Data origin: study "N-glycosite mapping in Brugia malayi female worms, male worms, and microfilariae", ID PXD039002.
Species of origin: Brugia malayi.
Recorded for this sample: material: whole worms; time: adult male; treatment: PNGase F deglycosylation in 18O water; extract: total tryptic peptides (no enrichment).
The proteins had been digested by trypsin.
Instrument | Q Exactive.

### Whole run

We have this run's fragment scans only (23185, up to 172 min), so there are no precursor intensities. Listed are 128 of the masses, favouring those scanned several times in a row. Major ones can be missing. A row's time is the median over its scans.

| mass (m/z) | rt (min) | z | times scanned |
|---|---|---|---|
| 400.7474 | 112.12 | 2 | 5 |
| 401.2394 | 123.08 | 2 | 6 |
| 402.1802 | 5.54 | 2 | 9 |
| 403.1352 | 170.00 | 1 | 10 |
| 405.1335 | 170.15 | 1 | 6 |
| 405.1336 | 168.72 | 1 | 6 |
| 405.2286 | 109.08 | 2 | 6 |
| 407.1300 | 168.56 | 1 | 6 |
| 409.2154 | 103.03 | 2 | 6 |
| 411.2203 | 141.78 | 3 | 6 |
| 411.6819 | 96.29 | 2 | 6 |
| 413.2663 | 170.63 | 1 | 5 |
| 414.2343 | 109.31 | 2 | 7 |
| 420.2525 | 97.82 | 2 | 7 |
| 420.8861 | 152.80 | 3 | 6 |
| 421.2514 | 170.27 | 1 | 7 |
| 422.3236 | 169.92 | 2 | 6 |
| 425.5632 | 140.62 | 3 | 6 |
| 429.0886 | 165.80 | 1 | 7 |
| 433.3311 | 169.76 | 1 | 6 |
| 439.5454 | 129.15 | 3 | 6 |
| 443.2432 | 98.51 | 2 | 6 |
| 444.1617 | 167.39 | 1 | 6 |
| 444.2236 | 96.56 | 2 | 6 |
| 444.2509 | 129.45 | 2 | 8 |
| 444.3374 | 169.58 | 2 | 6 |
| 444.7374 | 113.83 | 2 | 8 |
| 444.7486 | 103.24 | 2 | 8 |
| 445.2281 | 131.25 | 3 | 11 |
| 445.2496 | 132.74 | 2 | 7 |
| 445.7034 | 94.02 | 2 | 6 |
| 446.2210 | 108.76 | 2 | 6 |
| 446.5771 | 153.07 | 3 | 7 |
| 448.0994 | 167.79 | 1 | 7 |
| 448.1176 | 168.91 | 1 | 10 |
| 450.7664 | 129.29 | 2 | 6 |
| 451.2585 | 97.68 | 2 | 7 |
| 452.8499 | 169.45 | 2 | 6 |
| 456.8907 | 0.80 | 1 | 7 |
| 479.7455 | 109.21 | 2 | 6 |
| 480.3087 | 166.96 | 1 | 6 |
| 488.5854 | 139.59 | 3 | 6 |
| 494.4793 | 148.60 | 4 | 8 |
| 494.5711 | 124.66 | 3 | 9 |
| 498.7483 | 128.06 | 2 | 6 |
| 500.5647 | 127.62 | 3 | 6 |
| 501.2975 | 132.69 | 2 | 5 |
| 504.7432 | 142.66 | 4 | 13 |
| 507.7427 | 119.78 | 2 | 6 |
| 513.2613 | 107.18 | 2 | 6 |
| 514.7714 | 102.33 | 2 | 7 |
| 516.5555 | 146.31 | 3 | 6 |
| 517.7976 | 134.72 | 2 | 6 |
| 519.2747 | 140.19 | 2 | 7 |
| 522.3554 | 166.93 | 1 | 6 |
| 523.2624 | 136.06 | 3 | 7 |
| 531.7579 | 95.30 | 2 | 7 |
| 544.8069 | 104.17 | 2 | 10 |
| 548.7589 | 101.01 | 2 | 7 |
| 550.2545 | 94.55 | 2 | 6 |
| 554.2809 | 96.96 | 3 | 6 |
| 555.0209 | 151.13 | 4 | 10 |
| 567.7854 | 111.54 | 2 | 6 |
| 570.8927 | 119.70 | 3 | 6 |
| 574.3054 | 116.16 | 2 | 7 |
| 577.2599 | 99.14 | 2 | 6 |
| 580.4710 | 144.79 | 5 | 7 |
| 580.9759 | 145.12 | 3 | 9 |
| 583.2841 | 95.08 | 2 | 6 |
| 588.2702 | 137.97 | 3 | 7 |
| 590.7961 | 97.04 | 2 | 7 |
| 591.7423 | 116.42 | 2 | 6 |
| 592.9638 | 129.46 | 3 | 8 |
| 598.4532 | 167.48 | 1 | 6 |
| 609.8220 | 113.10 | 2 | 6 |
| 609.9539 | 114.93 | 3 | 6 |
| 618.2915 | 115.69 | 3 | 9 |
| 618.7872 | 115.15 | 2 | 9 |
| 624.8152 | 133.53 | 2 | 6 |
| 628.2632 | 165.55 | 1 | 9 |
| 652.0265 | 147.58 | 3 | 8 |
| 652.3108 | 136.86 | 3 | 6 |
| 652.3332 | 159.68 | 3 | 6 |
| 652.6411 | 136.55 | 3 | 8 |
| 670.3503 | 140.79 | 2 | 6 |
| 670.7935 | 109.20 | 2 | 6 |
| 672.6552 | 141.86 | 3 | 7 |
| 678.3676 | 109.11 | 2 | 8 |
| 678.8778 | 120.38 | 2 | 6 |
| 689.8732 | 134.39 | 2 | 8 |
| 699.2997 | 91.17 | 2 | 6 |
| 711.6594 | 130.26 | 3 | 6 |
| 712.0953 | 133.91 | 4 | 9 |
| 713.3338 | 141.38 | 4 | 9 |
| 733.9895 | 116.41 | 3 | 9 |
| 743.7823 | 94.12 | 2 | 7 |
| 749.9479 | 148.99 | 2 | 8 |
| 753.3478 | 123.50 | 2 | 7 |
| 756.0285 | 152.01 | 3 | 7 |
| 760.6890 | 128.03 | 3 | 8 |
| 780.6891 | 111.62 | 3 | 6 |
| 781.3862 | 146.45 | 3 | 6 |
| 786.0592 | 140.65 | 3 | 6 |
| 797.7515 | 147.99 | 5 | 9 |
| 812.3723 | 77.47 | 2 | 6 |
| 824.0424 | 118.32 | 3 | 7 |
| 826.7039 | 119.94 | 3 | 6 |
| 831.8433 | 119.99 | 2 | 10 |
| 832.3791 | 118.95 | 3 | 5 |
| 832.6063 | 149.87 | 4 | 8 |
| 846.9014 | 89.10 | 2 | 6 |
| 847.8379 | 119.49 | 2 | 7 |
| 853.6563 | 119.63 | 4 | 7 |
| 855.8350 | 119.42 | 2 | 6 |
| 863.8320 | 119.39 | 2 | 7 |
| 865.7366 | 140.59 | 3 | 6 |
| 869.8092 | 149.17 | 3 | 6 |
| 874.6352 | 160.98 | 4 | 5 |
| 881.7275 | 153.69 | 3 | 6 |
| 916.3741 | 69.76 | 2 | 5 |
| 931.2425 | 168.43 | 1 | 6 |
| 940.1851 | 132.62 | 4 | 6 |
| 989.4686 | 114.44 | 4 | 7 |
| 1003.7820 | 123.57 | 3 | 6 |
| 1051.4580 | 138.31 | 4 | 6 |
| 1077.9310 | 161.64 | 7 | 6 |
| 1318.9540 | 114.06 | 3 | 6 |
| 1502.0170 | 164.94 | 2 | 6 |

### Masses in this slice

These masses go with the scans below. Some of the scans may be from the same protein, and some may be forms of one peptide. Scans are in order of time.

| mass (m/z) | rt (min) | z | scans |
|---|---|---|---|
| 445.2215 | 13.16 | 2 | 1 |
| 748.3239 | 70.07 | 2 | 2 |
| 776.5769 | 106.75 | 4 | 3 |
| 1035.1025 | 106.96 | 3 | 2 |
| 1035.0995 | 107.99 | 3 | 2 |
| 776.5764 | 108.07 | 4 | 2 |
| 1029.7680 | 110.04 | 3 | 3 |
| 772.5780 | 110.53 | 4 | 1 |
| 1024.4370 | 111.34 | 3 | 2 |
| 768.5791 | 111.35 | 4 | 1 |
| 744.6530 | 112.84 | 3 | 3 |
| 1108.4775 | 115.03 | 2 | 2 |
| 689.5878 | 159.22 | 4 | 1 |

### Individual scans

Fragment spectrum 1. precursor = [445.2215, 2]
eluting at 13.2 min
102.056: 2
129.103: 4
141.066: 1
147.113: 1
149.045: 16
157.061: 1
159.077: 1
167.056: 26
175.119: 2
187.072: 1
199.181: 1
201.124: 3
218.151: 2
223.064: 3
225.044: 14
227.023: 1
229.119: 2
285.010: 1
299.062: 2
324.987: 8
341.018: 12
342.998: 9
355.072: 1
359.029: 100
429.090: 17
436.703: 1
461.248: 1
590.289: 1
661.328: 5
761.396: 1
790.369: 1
Peak annotations: 175.119 [y1 +R], 461.248 [y4 +TNA], 590.289 [y5 +E], 661.328 [y6 +A], 790.369 [y7 +E], 229.119 [b2 +VE], 201.124 [a2], 102.056 [Imm-E]
Shortlist:
  VEAETNAR 0.90
Source protein: BMA-ATAD-3, isoform a (Bma-atad-3, A0A1P6C0U4)

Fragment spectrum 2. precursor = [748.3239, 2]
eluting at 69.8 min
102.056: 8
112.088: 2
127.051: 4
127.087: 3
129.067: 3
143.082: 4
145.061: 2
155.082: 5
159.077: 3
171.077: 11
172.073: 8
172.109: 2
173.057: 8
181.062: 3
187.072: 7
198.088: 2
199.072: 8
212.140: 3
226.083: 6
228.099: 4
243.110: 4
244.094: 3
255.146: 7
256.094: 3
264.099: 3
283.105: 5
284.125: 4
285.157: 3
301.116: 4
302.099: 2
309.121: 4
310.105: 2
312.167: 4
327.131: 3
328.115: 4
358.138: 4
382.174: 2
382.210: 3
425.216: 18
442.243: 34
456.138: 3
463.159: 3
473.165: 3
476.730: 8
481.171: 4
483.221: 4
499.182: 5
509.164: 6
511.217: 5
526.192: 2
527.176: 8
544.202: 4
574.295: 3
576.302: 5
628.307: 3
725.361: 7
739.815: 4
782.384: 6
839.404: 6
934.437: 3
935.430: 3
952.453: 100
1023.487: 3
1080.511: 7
Peak annotations: 442.243 [y4], 628.307 [y6 +GE], 725.361 [y7 +P], 782.384 [y8 +G], 839.404 [y9 +G], 952.453 [y10 +P[+15.9949]], 476.730 [y10++], 1023.487 [y11 +A], 1080.511 [y12 +G], 173.057 [b2 +DG], 302.099 [b3 +E], 473.165 [b5 +NG], 544.202 [b6 +A], 255.146 [y2-NH3], 312.167 [y3-NH3], 425.216 [y4-NH3], 934.437 [y10-H2O], 935.430 [y10-NH3], 456.138 [b5-NH3], 526.192 [b6-H2O], 527.176 [b6-NH3], 145.061 [a2], 739.815 [precursor-NH3++], 127.087 [internal-GP-CO], 129.067 [internal-GA], 143.082 [internal-P[+15.9949]G-CO], 155.082 [internal-GP], 159.077 [internal-GE-CO], 171.077 [internal-P[+15.9949]G], 172.073 [internal-NG], 187.072 [internal-GE], 226.083 [internal-EN-H2O], 228.099 [internal-P[+15.9949]GG], 243.110 [internal-NGA], 244.094 [internal-EN], 283.105 [internal-GEN-H2O], 284.125 [internal-PGE], 301.116 [internal-GEN], 358.138 [internal-GENG], 382.174 [internal-P[+15.9949]GGPG], 511.217 [internal-P[+15.9949]GGPGE], 102.056 [Imm-E], 112.088 [Imm-R-NH3]
Shortlist:
  DGENGAP[+15.9949]GGPGEP[+15.9949]GPR 0.75
Source protein: BMA-COL-48 (bma-col-48, A0A0J9XPT7), if the peptide is right

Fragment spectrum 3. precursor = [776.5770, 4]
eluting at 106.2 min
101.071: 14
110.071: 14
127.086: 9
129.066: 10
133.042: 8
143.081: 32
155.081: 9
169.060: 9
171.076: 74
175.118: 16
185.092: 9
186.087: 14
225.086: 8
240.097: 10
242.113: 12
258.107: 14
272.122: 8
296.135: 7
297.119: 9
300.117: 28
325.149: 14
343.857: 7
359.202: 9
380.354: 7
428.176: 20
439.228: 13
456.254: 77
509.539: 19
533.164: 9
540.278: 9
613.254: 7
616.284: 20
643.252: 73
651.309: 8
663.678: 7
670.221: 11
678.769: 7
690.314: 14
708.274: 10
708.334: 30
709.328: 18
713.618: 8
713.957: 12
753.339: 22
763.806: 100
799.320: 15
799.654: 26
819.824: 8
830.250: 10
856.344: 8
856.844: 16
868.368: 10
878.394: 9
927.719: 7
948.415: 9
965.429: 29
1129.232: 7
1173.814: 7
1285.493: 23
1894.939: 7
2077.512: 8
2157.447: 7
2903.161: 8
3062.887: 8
Peak annotations: 175.118 [y1 +R], 359.202 [y3 +P[+15.9949]A], 456.254 [y4 +P], 616.284 [y5 +C[+57.0215]], 753.339 [y6 +H], 868.368 [y7 +D], 1285.493 [y11], 643.252 [y11++], 678.769 [y12++ +A], 763.806 [y14++ +P[+15.9949]G], 509.539 [y14+++], 856.344 [y16++ +GQ], 713.618 [y20+++], 799.320 [y23+++ +P[+15.9949]GS], 155.081 [b2 +GP], 325.149 [b4 +P[+15.9949]G], 708.334 [b8], 878.394 [b10 +P[+15.9949]G], 965.429 [b11 +S], 439.228 [y4-NH3], 690.314 [b8-H2O], 127.086 [a2], 129.066 [internal-GA], 143.081 [internal-P[+15.9949]G-CO], 171.076 [internal-P[+15.9949]G], 185.092 [internal-AP[+15.9949]], 186.087 [internal-GQ], 240.097 [internal-EQ-H2O], 242.113 [internal-QP[+15.9949]], 258.107 [internal-EQ], 300.117 [internal-P[+15.9949]GE], 428.176 [internal-P[+15.9949]GEQ], 533.164 [internal-P[+15.9949]GSC[+57.0215]D], 613.254 [internal-P[+15.9949]GEQGQ], 670.221 [internal-P[+15.9949]GSC[+57.0215]DH], 101.071 [Imm-Q], 110.071 [Imm-H], 133.042 [Imm-C(cam)], 713.957 [y20+++ isotope], 799.654 [y23+++ isotope], 856.844 [y16++ isotope]
Shortlist:
  GPP[+15.9949]GPTGQP[+15.9949]GSP[+15.9949]GEQGQP[+15.9949]GAP[+15.9949]GSC[+57.0215]DHC[+57.0215]PP[+15.9949]AR 0.65
  GP[+15.9949]PGPTGQP[+15.9949]GSP[+15.9949]GEQGQP[+15.9949]GAP[+15.9949]GSC[+57.0215]DHC[+57.0215]PP[+15.9949]AR 0.10
The peaks do not settle the modification site.
Source protein: BMA-COL-48 (bma-col-48, A0A0J9XPT7), if the peptide is right

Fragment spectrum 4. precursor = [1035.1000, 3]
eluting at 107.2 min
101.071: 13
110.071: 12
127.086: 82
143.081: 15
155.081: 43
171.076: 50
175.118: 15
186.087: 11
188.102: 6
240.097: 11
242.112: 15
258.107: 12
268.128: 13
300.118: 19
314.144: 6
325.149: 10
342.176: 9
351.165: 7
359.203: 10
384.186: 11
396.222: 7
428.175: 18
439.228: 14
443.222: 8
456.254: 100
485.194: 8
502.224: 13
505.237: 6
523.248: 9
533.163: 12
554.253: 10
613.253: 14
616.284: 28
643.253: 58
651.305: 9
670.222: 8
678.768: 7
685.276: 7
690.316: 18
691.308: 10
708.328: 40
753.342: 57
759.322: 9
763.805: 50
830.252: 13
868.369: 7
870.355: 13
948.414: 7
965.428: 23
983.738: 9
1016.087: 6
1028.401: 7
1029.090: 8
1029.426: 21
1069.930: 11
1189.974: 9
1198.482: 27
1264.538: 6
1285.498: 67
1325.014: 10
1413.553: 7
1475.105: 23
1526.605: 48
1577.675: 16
Peak annotations: 175.118 [y1 +R], 359.203 [y3 +P[+15.9949]A], 456.254 [y4 +P], 616.284 [y5 +C[+57.0215]], 753.342 [y6 +H], 868.369 [y7 +D], 1028.401 [y8 +C[+57.0215]], 1285.498 [y11 +P[+15.9949]GS], 643.253 [y11++], 678.768 [y12++ +A], 1413.553 [y13 +G], 1526.605 [y14 +P[+15.9949]], 763.805 [y14++], 1069.930 [y20++], 1198.482 [y23++ +P[+15.9949]GS], 1475.105 [y29++], 983.738 [y29+++], 1016.087 [y30+++ +P], 155.081 [b2 +GP], 268.128 [b3 +P[+15.9949]], 325.149 [b4 +G], 523.248 [b6 +PT], 708.328 [b8 +GQ], 965.428 [b11 +P[+15.9949]GS], 1264.538 [b14 +P[+15.9949]GE], 1577.675 [b17 +QGQ], 342.176 [y3-NH3], 439.228 [y4-NH3], 1189.974 [y23-NH3++], 505.237 [b6-H2O], 690.316 [b8-H2O], 691.308 [b8-NH3], 127.086 [a2], 1029.090 [precursor-H2O+++], 1029.426 [precursor-NH3+++], 143.081 [internal-P[+15.9949]G-CO], 171.076 [internal-P[+15.9949]G], 186.087 [internal-GQ], 240.097 [internal-EQ-H2O], 242.112 [internal-QP[+15.9949]], 258.107 [internal-EQ], 300.118 [internal-P[+15.9949]GE], 314.144 [internal-QGQ], 384.186 [internal-PTGQ], 428.175 [internal-P[+15.9949]GEQ], 485.194 [internal-P[+15.9949]GEQG], 533.163 [internal-P[+15.9949]GSC[+57.0215]D], 554.253 [internal-P[+15.9949]GPTGQ], 613.253 [internal-P[+15.9949]GEQGQ], 670.222 [internal-P[+15.9949]GSC[+57.0215]DH], 101.071 [Imm-Q], 110.071 [Imm-H]
Shortlist:
  GPP[+15.9949]GPTGQP[+15.9949]GSP[+15.9949]GEQGQP[+15.9949]GAP[+15.9949]GSC[+57.0215]DHC[+57.0215]PP[+15.9949]AR 0.75
Source protein: BMA-COL-48 (bma-col-48, A0A0J9XPT7), if the peptide is right

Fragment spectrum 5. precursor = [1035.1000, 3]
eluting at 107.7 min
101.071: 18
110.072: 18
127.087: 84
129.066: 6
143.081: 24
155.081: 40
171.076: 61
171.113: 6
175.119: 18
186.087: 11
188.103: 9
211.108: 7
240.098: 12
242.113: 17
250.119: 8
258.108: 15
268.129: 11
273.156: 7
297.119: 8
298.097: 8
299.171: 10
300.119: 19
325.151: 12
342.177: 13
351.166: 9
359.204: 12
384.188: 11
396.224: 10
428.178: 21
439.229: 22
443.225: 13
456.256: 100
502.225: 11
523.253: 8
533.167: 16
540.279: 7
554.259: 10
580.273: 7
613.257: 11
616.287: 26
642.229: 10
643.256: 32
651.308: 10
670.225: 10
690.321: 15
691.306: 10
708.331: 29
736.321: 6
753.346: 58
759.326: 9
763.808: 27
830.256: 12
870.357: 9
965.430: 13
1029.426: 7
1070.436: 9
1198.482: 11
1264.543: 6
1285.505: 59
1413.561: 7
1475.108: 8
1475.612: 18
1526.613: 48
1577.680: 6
Peak annotations: 175.119 [y1 +R], 359.204 [y3 +P[+15.9949]A], 456.256 [y4 +P], 616.287 [y5 +C[+57.0215]], 753.346 [y6 +H], 1285.505 [y11], 643.256 [y11++], 1413.561 [y13 +GA], 1526.613 [y14 +P[+15.9949]], 763.808 [y14++], 1198.482 [y23++], 1475.108 [y29++], 155.081 [b2 +GP], 268.129 [b3 +P[+15.9949]], 325.151 [b4 +G], 523.253 [b6 +PT], 580.273 [b7 +G], 708.331 [b8 +Q], 965.430 [b11 +P[+15.9949]GS], 1264.543 [b14 +P[+15.9949]GE], 1577.680 [b17 +QGQ], 342.177 [y3-NH3], 439.229 [y4-NH3], 736.321 [y6-NH3], 250.119 [b3-H2O], 690.321 [b8-H2O], 691.306 [b8-NH3], 127.087 [a2], 1029.426 [precursor-NH3+++], 129.066 [internal-GA], 143.081 [internal-P[+15.9949]G-CO], 171.076 [internal-P[+15.9949]G], 186.087 [internal-GQ], 211.108 [internal-PP[+15.9949]], 240.098 [internal-EQ-H2O], 242.113 [internal-QP[+15.9949]], 258.108 [internal-EQ], 298.097 [internal-HC[+57.0215]], 300.119 [internal-P[+15.9949]GE], 384.188 [internal-PTGQ], 428.178 [internal-P[+15.9949]GEQ], 533.167 [internal-P[+15.9949]GSC[+57.0215]D], 554.259 [internal-P[+15.9949]GPTGQ], 613.257 [internal-P[+15.9949]GEQGQ], 670.225 [internal-P[+15.9949]GSC[+57.0215]DH], 101.071 [Imm-Q], 110.072 [Imm-H], 1475.612 [y29++ isotope]
Shortlist:
  GPP[+15.9949]GPTGQP[+15.9949]GSP[+15.9949]GEQGQP[+15.9949]GAP[+15.9949]GSC[+57.0215]DHC[+57.0215]PP[+15.9949]AR 0.75
Source protein: BMA-COL-48 (bma-col-48, A0A0J9XPT7), if the peptide is right

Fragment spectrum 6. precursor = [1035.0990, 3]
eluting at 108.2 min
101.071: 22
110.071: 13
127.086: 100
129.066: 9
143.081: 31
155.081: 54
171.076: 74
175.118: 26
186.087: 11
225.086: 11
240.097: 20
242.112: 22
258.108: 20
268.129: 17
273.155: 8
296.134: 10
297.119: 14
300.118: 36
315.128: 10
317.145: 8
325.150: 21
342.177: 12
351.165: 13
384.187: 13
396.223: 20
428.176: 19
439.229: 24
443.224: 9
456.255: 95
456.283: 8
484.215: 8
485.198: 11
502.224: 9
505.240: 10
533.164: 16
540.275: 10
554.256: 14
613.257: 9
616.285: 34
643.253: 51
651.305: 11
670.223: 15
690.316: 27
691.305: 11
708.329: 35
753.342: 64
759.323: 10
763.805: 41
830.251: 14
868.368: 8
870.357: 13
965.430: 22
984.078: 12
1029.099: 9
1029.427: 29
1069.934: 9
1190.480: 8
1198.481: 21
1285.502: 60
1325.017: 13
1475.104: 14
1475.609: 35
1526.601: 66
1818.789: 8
Peak annotations: 175.118 [y1 +R], 456.255 [y4 +PP[+15.9949]A], 616.285 [y5 +C[+57.0215]], 753.342 [y6 +H], 868.368 [y7 +D], 1285.502 [y11], 643.253 [y11++], 1526.601 [y14 +P[+15.9949]GA], 763.805 [y14++], 1069.934 [y20++], 1198.481 [y23++ +P[+15.9949]GS], 1475.104 [y29++], 155.081 [b2 +GP], 268.129 [b3 +P[+15.9949]], 325.150 [b4 +G], 708.329 [b8], 965.430 [b11 +P[+15.9949]GS], 1818.789 [b20], 342.177 [y3-NH3], 439.229 [y4-NH3], 505.240 [b6-H2O], 690.316 [b8-H2O], 691.305 [b8-NH3], 127.086 [a2], 1029.099 [precursor-H2O+++], 1029.427 [precursor-NH3+++], 129.066 [internal-GA], 143.081 [internal-P[+15.9949]G-CO], 171.076 [internal-P[+15.9949]G], 186.087 [internal-GQ], 240.097 [internal-EQ-H2O], 242.112 [internal-QP[+15.9949]], 258.108 [internal-EQ], 297.119 [internal-GEQ-H2O], 300.118 [internal-P[+15.9949]GE], 315.128 [internal-GEQ], 384.187 [internal-PTGQ], 428.176 [internal-P[+15.9949]GEQ], 485.198 [internal-P[+15.9949]GEQG], 533.164 [internal-P[+15.9949]GSC[+57.0215]D], 554.256 [internal-P[+15.9949]GPTGQ], 613.257 [internal-P[+15.9949]GEQGQ], 670.223 [internal-P[+15.9949]GSC[+57.0215]DH], 101.071 [Imm-Q], 110.071 [Imm-H], 1475.609 [y29++ isotope]
Shortlist:
  GPP[+15.9949]GPTGQP[+15.9949]GSP[+15.9949]GEQGQP[+15.9949]GAP[+15.9949]GSC[+57.0215]DHC[+57.0215]PP[+15.9949]AR 0.25
  GPP[+15.9949]GPTGQP[+15.9949]GSP[+15.9949]GEQGQP[+15.9949]GAP[+15.9949]GSC[+57.0215]DHC[+57.0215]P[+15.9949]PAR 0.10
The peaks do not settle the modification site.
Source protein: BMA-COL-48 (bma-col-48, A0A0J9XPT7), if the peptide is right

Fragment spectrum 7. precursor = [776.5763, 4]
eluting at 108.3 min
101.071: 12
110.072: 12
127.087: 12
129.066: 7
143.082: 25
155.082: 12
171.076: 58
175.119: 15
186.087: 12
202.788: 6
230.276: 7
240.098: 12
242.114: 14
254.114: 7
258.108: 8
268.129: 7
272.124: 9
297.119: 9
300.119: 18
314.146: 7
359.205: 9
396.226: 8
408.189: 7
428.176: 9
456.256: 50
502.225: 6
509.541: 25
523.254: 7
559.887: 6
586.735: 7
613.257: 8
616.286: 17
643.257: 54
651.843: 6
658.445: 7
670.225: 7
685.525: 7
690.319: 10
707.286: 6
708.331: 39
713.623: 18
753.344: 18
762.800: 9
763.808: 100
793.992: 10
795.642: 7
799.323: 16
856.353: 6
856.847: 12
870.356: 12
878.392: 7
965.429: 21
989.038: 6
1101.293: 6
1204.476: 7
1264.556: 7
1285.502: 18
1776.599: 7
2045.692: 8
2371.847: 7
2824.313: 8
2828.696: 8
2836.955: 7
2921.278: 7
Peak annotations: 175.119 [y1 +R], 359.205 [y3 +P[+15.9949]A], 456.256 [y4 +P], 616.286 [y5 +C[+57.0215]], 753.344 [y6 +H], 586.735 [y10++], 1285.502 [y11 +P[+15.9949]], 643.257 [y11++], 707.286 [y13++ +GA], 763.808 [y14++ +P[+15.9949]], 509.541 [y14+++], 856.353 [y16++ +GQ], 713.623 [y20+++], 799.323 [y23+++ +P[+15.9949]GS], 155.082 [b2 +GP], 268.129 [b3 +P[+15.9949]], 523.254 [b6 +GPT], 708.331 [b8 +GQ], 878.392 [b10 +P[+15.9949]G], 965.429 [b11 +S], 1264.556 [b14 +P[+15.9949]GE], 690.319 [b8-H2O], 127.087 [a2], 129.066 [internal-GA], 143.082 [internal-P[+15.9949]G-CO], 171.076 [internal-P[+15.9949]G], 186.087 [internal-GQ], 240.098 [internal-EQ-H2O], 242.114 [internal-QP[+15.9949]], 258.108 [internal-EQ], 300.119 [internal-P[+15.9949]GE], 314.146 [internal-QGQ], 428.176 [internal-P[+15.9949]GEQ], 613.257 [internal-P[+15.9949]GEQGQ], 670.225 [internal-P[+15.9949]GSC[+57.0215]DH], 101.071 [Imm-Q], 110.072 [Imm-H], 856.847 [y16++ isotope]
Shortlist:
  GPP[+15.9949]GPTGQP[+15.9949]GSP[+15.9949]GEQGQP[+15.9949]GAP[+15.9949]GSC[+57.0215]DHC[+57.0215]PP[+15.9949]AR 0.70
Source protein: BMA-COL-48 (bma-col-48, A0A0J9XPT7), if the peptide is right

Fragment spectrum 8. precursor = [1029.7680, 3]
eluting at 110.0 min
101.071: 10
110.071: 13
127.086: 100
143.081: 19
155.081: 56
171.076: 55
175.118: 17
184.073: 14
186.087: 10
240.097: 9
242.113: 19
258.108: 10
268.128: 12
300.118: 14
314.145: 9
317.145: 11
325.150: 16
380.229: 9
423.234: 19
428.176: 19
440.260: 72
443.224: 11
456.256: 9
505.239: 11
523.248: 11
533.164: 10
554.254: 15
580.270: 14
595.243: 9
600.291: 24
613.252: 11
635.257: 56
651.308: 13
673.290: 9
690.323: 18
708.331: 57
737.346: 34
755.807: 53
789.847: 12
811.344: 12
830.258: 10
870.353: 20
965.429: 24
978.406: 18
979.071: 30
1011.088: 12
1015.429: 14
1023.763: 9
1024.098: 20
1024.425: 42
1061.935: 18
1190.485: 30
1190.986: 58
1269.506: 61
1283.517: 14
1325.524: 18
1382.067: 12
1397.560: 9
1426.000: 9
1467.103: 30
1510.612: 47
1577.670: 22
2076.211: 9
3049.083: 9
Peak annotations: 175.118 [y1 +R], 440.260 [y4 +PPA], 600.291 [y5 +C[+57.0215]], 737.346 [y6 +H], 1269.506 [y11], 635.257 [y11++], 1397.560 [y13 +GA], 1510.612 [y14 +P[+15.9949]], 755.807 [y14++], 1061.935 [y20++], 1190.485 [y23++ +P[+15.9949]GS], 1382.067 [y27++], 1467.103 [y29++ +P[+15.9949]G], 978.406 [y29+++], 155.081 [b2 +GP], 268.128 [b3 +P[+15.9949]], 325.150 [b4 +G], 523.248 [b6 +PT], 580.270 [b7 +G], 708.331 [b8 +Q], 965.429 [b11 +P[+15.9949]GS], 1577.670 [b17], 423.234 [y4-NH3], 505.239 [b6-H2O], 690.323 [b8-H2O], 127.086 [a2], 1023.763 [precursor-H2O+++], 1024.098 [precursor-NH3+++], 143.081 [internal-P[+15.9949]G-CO], 171.076 [internal-P[+15.9949]G], 186.087 [internal-GQ], 240.097 [internal-EQ-H2O], 242.113 [internal-QP[+15.9949]], 258.108 [internal-EQ], 300.118 [internal-P[+15.9949]GE], 314.145 [internal-QGQ], 428.176 [internal-P[+15.9949]GEQ], 533.164 [internal-P[+15.9949]GSC[+57.0215]D], 554.254 [internal-P[+15.9949]GPTGQ], 613.252 [internal-P[+15.9949]GEQGQ], 101.071 [Imm-Q], 110.071 [Imm-H], 1024.425 [precursor-NH3+++ isotope], 1190.986 [y23++ isotope]
Shortlist:
  GPP[+15.9949]GPTGQP[+15.9949]GSP[+15.9949]GEQGQP[+15.9949]GAP[+15.9949]GSC[+57.0215]DHC[+57.0215]PPAR 0.40
Source protein: BMA-COL-48 (bma-col-48, A0A0J9XPT7), if the peptide is right

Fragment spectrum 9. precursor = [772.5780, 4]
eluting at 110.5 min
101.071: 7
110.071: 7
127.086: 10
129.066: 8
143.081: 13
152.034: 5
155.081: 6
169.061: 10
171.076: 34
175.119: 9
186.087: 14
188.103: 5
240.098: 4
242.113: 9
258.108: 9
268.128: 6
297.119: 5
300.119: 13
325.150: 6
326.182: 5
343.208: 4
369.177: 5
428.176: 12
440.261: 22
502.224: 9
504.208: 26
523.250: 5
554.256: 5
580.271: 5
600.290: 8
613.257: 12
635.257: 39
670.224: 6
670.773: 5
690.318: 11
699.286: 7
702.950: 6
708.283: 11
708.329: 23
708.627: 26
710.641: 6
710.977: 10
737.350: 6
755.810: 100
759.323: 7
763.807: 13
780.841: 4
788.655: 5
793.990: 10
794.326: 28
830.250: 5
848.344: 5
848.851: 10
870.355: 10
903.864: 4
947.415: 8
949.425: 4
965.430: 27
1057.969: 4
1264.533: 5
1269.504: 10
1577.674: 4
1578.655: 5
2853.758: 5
Peak annotations: 175.119 [y1 +R], 343.208 [y3 +PA], 440.261 [y4 +P], 600.290 [y5 +C[+57.0215]], 737.350 [y6 +H], 369.177 [y6++], 1269.504 [y11], 635.257 [y11++], 670.773 [y12++ +A], 699.286 [y13++ +G], 755.810 [y14++ +P[+15.9949]], 504.208 [y14+++], 848.344 [y16++ +GQ], 793.990 [y23+++], 155.081 [b2 +GP], 268.128 [b3 +P[+15.9949]], 325.150 [b4 +G], 523.250 [b6 +PT], 580.271 [b7 +G], 708.329 [b8 +Q], 965.430 [b11 +P[+15.9949]GS], 1264.533 [b14 +P[+15.9949]GE], 1577.674 [b17 +QGQ], 326.182 [y3-NH3], 903.864 [y17-NH3++], 690.318 [b8-H2O], 947.415 [b11-H2O], 127.086 [a2], 129.066 [internal-GA], 143.081 [internal-P[+15.9949]G-CO], 171.076 [internal-P[+15.9949]G], 186.087 [internal-GQ], 240.098 [internal-EQ-H2O], 242.113 [internal-QP[+15.9949]], 258.108 [internal-EQ], 300.119 [internal-P[+15.9949]GE], 428.176 [internal-P[+15.9949]GEQ], 554.256 [internal-P[+15.9949]GPTGQ], 613.257 [internal-P[+15.9949]GEQGQ], 670.224 [internal-P[+15.9949]GSC[+57.0215]DH], 101.071 [Imm-Q], 110.071 [Imm-H], 848.851 [y16++ isotope]
Shortlist:
  GPP[+15.9949]GPTGQP[+15.9949]GSP[+15.9949]GEQGQP[+15.9949]GAP[+15.9949]GSC[+57.0215]DHC[+57.0215]PPAR 0.65
  GP[+15.9949]PGPTGQP[+15.9949]GSP[+15.9949]GEQGQP[+15.9949]GAP[+15.9949]GSC[+57.0215]DHC[+57.0215]PPAR 0.10
The peaks do not settle the modification site.
Source protein: BMA-COL-48 (bma-col-48, A0A0J9XPT7), if the peptide is right

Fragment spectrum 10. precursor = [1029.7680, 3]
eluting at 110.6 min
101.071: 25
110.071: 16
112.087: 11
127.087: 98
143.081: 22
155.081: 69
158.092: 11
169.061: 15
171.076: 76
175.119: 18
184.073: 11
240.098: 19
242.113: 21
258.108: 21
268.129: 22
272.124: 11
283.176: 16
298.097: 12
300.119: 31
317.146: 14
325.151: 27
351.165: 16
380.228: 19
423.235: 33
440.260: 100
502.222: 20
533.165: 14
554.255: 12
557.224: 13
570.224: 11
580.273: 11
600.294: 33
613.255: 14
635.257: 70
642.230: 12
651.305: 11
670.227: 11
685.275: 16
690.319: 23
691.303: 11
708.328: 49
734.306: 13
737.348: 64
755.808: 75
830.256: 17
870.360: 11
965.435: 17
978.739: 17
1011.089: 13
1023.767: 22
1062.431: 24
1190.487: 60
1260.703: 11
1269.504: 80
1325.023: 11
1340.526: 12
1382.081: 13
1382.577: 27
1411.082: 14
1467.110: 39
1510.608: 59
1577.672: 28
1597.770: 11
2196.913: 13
Peak annotations: 175.119 [y1 +R], 440.260 [y4 +PPA], 600.294 [y5 +C[+57.0215]], 737.348 [y6 +H], 1269.504 [y11], 635.257 [y11++], 1340.526 [y12 +A], 1510.608 [y14 +P[+15.9949]G], 755.808 [y14++], 1190.487 [y23++], 1382.081 [y27++], 1467.110 [y29++ +P[+15.9949]G], 155.081 [b2 +GP], 268.129 [b3 +P[+15.9949]], 325.151 [b4 +G], 580.273 [b7 +PTG], 708.328 [b8 +Q], 965.435 [b11 +P[+15.9949]GS], 1577.672 [b17], 158.092 [y1-NH3], 423.235 [y4-NH3], 570.224 [y10-NH3++], 1325.023 [y26-NH3++], 690.319 [b8-H2O], 691.303 [b8-NH3], 127.087 [a2], 1023.767 [precursor-H2O+++], 143.081 [internal-P[+15.9949]G-CO], 171.076 [internal-P[+15.9949]G], 240.098 [internal-EQ-H2O], 242.113 [internal-QP[+15.9949]], 258.108 [internal-EQ], 298.097 [internal-HC[+57.0215]], 300.119 [internal-P[+15.9949]GE], 533.165 [internal-P[+15.9949]GSC[+57.0215]D], 554.255 [internal-P[+15.9949]GPTGQ], 613.255 [internal-P[+15.9949]GEQGQ], 670.227 [internal-P[+15.9949]GSC[+57.0215]DH], 101.071 [Imm-Q], 110.071 [Imm-H], 112.087 [Imm-R-NH3], 1382.577 [y27++ isotope]
Shortlist:
  GPP[+15.9949]GPTGQP[+15.9949]GSP[+15.9949]GEQGQP[+15.9949]GAP[+15.9949]GSC[+57.0215]DHC[+57.0215]PPAR 0.40
Source protein: BMA-COL-48 (bma-col-48, A0A0J9XPT7), if the peptide is right

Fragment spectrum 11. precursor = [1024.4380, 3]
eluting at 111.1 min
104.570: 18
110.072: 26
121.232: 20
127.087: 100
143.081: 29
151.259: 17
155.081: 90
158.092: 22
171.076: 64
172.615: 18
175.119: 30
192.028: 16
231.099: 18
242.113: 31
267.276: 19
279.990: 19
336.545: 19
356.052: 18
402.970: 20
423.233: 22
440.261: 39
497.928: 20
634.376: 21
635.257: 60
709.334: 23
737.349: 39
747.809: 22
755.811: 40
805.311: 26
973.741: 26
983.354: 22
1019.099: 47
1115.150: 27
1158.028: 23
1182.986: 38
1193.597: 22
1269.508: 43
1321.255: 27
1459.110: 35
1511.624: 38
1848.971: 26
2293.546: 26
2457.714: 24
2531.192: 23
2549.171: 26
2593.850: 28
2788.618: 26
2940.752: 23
Peak annotations: 175.119 [y1 +R], 440.261 [y4 +PPA], 737.349 [y6 +HC[+57.0215]], 1269.508 [y11], 635.257 [y11++], 755.811 [y14++ +P[+15.9949]GA], 1459.110 [y29++], 155.081 [b2 +GP], 158.092 [y1-NH3], 423.233 [y4-NH3], 127.087 [a2], 242.113 [internal-GSP], 110.072 [Imm-H]
Shortlist:
  GPP[+15.9949]GPTGQP[+15.9949]GSPGEQGQP[+15.9949]GAP[+15.9949]GSC[+57.0215]DHC[+57.0215]PPAR 0.15
  GPPGPTGQP[+15.9949]GSP[+15.9949]GEQGQP[+15.9949]GAP[+15.9949]GSC[+57.0215]DHC[+57.0215]PPAR 0.15
The peaks do not settle the modification site.
Source protein: BMA-COL-48 (bma-col-48, A0A0J9XPT7), if the peptide is right

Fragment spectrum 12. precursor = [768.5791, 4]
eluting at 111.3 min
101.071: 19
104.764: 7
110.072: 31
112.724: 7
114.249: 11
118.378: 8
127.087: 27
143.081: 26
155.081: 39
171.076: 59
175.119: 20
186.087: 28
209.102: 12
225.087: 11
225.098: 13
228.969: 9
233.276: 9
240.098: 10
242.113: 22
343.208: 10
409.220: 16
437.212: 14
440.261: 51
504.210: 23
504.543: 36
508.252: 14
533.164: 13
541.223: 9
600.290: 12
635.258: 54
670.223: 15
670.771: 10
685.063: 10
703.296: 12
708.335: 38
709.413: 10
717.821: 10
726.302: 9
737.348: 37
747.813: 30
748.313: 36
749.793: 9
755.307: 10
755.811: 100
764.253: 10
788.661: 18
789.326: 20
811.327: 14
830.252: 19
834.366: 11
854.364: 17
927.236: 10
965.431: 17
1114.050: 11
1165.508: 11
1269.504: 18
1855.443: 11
Peak annotations: 175.119 [y1 +R], 343.208 [y3 +PA], 440.261 [y4 +P], 600.290 [y5 +C[+57.0215]], 737.348 [y6 +H], 1269.504 [y11], 635.258 [y11++], 670.771 [y12++ +A], 755.811 [y14++ +P[+15.9949]G], 504.210 [y14+++], 788.661 [y23+++], 155.081 [b2 +GP], 708.335 [b8], 965.431 [b11 +P[+15.9949]GS], 834.366 [y7-H2O], 541.223 [y9-H2O++], 811.327 [y15-NH3++], 127.087 [a2], 143.081 [internal-P[+15.9949]G-CO], 171.076 [internal-P[+15.9949]G], 186.087 [internal-GQ], 242.113 [internal-QP[+15.9949]], 533.164 [internal-P[+15.9949]GSC[+57.0215]D], 670.223 [internal-P[+15.9949]GSC[+57.0215]DH], 101.071 [Imm-Q], 110.072 [Imm-H], 504.543 [y14+++ isotope]
Shortlist:
  GPP[+15.9949]GPTGQP[+15.9949]GSPGEQGQP[+15.9949]GAP[+15.9949]GSC[+57.0215]DHC[+57.0215]PPAR 0.30
Source protein: BMA-COL-48 (bma-col-48, A0A0J9XPT7), if the peptide is right

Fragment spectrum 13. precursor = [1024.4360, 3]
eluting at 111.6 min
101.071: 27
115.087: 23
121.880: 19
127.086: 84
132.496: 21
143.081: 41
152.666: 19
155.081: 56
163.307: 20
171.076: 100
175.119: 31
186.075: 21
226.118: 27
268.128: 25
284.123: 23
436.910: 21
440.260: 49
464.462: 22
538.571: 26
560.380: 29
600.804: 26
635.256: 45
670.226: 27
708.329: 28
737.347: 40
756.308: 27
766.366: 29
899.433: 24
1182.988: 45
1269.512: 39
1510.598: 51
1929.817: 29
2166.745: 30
Peak annotations: 175.119 [y1 +R], 440.260 [y4 +PPA], 737.347 [y6 +HC[+57.0215]], 1269.512 [y11], 635.256 [y11++], 1510.598 [y14 +P[+15.9949]GA], 155.081 [b2 +GP], 268.128 [b3 +P[+15.9949]], 708.329 [b8], 127.086 [a2], 284.123 [internal-PGE], 670.226 [internal-P[+15.9949]GSC[+57.0215]DH], 101.071 [Imm-Q]
Shortlist:
  GPP[+15.9949]GPTGQP[+15.9949]GSPGEQGQP[+15.9949]GAP[+15.9949]GSC[+57.0215]DHC[+57.0215]PPAR 0.20
  GPP[+15.9949]GPTGQPGSP[+15.9949]GEQGQP[+15.9949]GAP[+15.9949]GSC[+57.0215]DHC[+57.0215]PPAR 0.20
The peaks do not settle the modification site.
Source protein: BMA-COL-48 (bma-col-48, A0A0J9XPT7), if the peptide is right

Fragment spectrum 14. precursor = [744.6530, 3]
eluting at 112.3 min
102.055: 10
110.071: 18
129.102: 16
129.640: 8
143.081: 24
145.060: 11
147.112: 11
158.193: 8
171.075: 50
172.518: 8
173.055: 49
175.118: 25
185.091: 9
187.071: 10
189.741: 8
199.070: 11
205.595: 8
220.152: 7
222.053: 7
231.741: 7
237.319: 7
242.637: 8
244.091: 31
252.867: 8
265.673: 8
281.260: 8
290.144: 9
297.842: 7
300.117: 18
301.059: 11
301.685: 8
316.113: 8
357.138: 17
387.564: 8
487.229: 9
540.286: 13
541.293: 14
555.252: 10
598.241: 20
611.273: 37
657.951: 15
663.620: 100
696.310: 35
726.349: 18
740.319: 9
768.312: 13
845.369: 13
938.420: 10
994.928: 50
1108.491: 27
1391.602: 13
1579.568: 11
Peak annotations: 175.118 [y1 +R], 290.144 [y2 +D], 540.286 [y4 +LH], 726.349 [y6 +AD], 938.420 [y8 +PD], 1108.491 [y10 +P[+15.9949]G], 611.273 [y11++ +P[+15.9949]], 1391.602 [y13 +P[+15.9949]G], 696.310 [y13++], 845.369 [y17++], 994.928 [y20++ +P[+15.9949]GE], 663.620 [y20+++], 173.055 [b2 +DG], 244.091 [b3 +A], 357.138 [b4 +P[+15.9949]], 205.595 [y3-NH3++], 145.060 [a2], 143.081 [internal-P[+15.9949]G-CO], 171.075 [internal-P[+15.9949]G], 185.091 [internal-AP[+15.9949]], 187.071 [internal-GE], 300.117 [internal-P[+15.9949]GE], 102.055 [Imm-E], 110.071 [Imm-H]
Shortlist:
  DGAP[+15.9949]GEGP[+15.9949]GAP[+15.9949]GP[+15.9949]P[+15.9949]GPDADLHDR 0.70
Source protein: BMA-COL-48 (bma-col-48, A0A0J9XPT7), if the peptide is right

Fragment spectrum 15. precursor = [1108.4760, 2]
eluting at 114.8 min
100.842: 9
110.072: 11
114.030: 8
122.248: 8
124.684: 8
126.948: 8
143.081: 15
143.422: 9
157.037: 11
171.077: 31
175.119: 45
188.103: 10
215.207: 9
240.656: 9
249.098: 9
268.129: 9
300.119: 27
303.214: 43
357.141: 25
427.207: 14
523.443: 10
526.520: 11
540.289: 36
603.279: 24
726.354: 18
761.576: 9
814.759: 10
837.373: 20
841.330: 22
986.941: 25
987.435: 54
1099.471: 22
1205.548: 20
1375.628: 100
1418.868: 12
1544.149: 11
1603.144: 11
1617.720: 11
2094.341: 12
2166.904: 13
Peak annotations: 175.119 [y1 +R], 427.207 [y3 +HD], 540.289 [y4 +L], 726.354 [y6 +AD], 1205.548 [y11], 603.279 [y11++], 1375.628 [y13 +P[+15.9949]G], 837.373 [y17++], 986.941 [y20++ +P[+15.9949]GE], 357.141 [b4], 841.330 [b10], 1099.471 [precursor-H2O++], 143.081 [internal-P[+15.9949]G-CO], 171.077 [internal-P[+15.9949]G], 268.129 [internal-P[+15.9949]GP], 300.119 [internal-P[+15.9949]GE], 110.072 [Imm-H], 987.435 [y20++ isotope]
Shortlist:
  DGAP[+15.9949]GEGP[+15.9949]GAP[+15.9949]GPP[+15.9949]GPDADLHDR 0.35
Source protein: BMA-COL-48 (bma-col-48, A0A0J9XPT7), if the peptide is right

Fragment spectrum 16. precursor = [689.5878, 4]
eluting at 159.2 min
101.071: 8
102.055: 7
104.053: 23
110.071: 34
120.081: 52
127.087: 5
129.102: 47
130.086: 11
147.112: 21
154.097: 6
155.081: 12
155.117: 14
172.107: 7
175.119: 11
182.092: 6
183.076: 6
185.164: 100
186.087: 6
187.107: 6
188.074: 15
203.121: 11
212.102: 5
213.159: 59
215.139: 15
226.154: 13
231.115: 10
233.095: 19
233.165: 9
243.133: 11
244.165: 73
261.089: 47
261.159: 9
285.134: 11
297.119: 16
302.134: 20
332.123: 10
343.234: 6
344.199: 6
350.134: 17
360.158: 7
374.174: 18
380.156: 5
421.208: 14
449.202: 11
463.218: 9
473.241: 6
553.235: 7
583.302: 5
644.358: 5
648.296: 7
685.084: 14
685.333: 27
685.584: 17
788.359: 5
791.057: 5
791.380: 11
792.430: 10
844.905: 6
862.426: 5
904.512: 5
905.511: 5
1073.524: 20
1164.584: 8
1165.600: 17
Peak annotations: 175.119 [y1 +R], 648.296 [y5], 862.426 [y7 +TL], 1073.524 [y9 +PN], 788.359 [y14++], 844.905 [y15++ +L], 791.057 [y21+++], 182.092 [b2-H2O], 183.076 [b2-NH3], 297.119 [b3-NH3], 553.235 [b6-H2O], 101.071 [a1], 172.107 [a2], 685.084 [precursor-H2O++++], 685.333 [precursor-NH3++++], 102.055 [Imm-E], 110.071 [Imm-H], 120.081 [Imm-F], 685.584 [precursor-NH3++++ isotope]
Shortlist:
  QANAGEIFHVLGDDSKPNTLTENER 0.90
Source protein: alpha,alpha-trehalose-phosphate synthase (UDP-forming) (Bma-tps-1, A0A1I9G522)
Probably mixed in: IVMELFSDVVPK (2+, m/z 688.88): 147.112 [y1], 213.159 [b2], 244.165 [y2], 343.234 [y3], 344.199 [b3], 473.241 [b4], 644.358 [y6], 904.512 [y8]

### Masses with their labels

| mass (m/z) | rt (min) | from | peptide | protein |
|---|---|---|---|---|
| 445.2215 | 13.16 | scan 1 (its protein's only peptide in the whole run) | VEAETNAR | Bma-atad-3 (rests on one peptide) |
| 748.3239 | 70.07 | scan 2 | DGENGAP[+15.9949]GGPGEP[+15.9949]GPR (uncertain) | bma-col-48, if the peptide is right |
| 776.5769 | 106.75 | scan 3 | GPP[+15.9949]GPTGQP[+15.9949]GSP[+15.9949]GEQGQP[+15.9949]GAP[+15.9949]GSC[+57.0215]DHC[+57.0215]PP[+15.9949]AR (uncertain) | bma-col-48, if the peptide is right |
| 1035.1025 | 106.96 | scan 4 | GPP[+15.9949]GPTGQP[+15.9949]GSP[+15.9949]GEQGQP[+15.9949]GAP[+15.9949]GSC[+57.0215]DHC[+57.0215]PP[+15.9949]AR (uncertain) | bma-col-48, if the peptide is right |
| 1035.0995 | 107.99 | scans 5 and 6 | GPP[+15.9949]GPTGQP[+15.9949]GSP[+15.9949]GEQGQP[+15.9949]GAP[+15.9949]GSC[+57.0215]DHC[+57.0215]PP[+15.9949]AR (uncertain) | bma-col-48, if the peptide is right |
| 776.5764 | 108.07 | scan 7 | GPP[+15.9949]GPTGQP[+15.9949]GSP[+15.9949]GEQGQP[+15.9949]GAP[+15.9949]GSC[+57.0215]DHC[+57.0215]PP[+15.9949]AR (uncertain) | bma-col-48, if the peptide is right |
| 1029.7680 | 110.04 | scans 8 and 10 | GPP[+15.9949]GPTGQP[+15.9949]GSP[+15.9949]GEQGQP[+15.9949]GAP[+15.9949]GSC[+57.0215]DHC[+57.0215]PPAR (only a guess) | bma-col-48, if the peptide is right |
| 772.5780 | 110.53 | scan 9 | GPP[+15.9949]GPTGQP[+15.9949]GSP[+15.9949]GEQGQP[+15.9949]GAP[+15.9949]GSC[+57.0215]DHC[+57.0215]PPAR (uncertain) | bma-col-48, if the peptide is right |
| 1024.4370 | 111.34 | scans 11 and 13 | GPP[+15.9949]GPTGQP[+15.9949]GSPGEQGQP[+15.9949]GAP[+15.9949]GSC[+57.0215]DHC[+57.0215]PPAR (only a guess) | bma-col-48, if the peptide is right |
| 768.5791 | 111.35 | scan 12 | GPP[+15.9949]GPTGQP[+15.9949]GSPGEQGQP[+15.9949]GAP[+15.9949]GSC[+57.0215]DHC[+57.0215]PPAR (only a guess) | bma-col-48, if the peptide is right |
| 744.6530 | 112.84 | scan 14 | DGAP[+15.9949]GEGP[+15.9949]GAP[+15.9949]GP[+15.9949]P[+15.9949]GPDADLHDR (uncertain) | bma-col-48, if the peptide is right |
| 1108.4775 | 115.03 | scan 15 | DGAP[+15.9949]GEGP[+15.9949]GAP[+15.9949]GPP[+15.9949]GPDADLHDR (only a guess) | bma-col-48, if the peptide is right |
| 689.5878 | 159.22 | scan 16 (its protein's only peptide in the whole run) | QANAGEIFHVLGDDSKPNTLTENER | Bma-tps-1 (rests on one peptide) |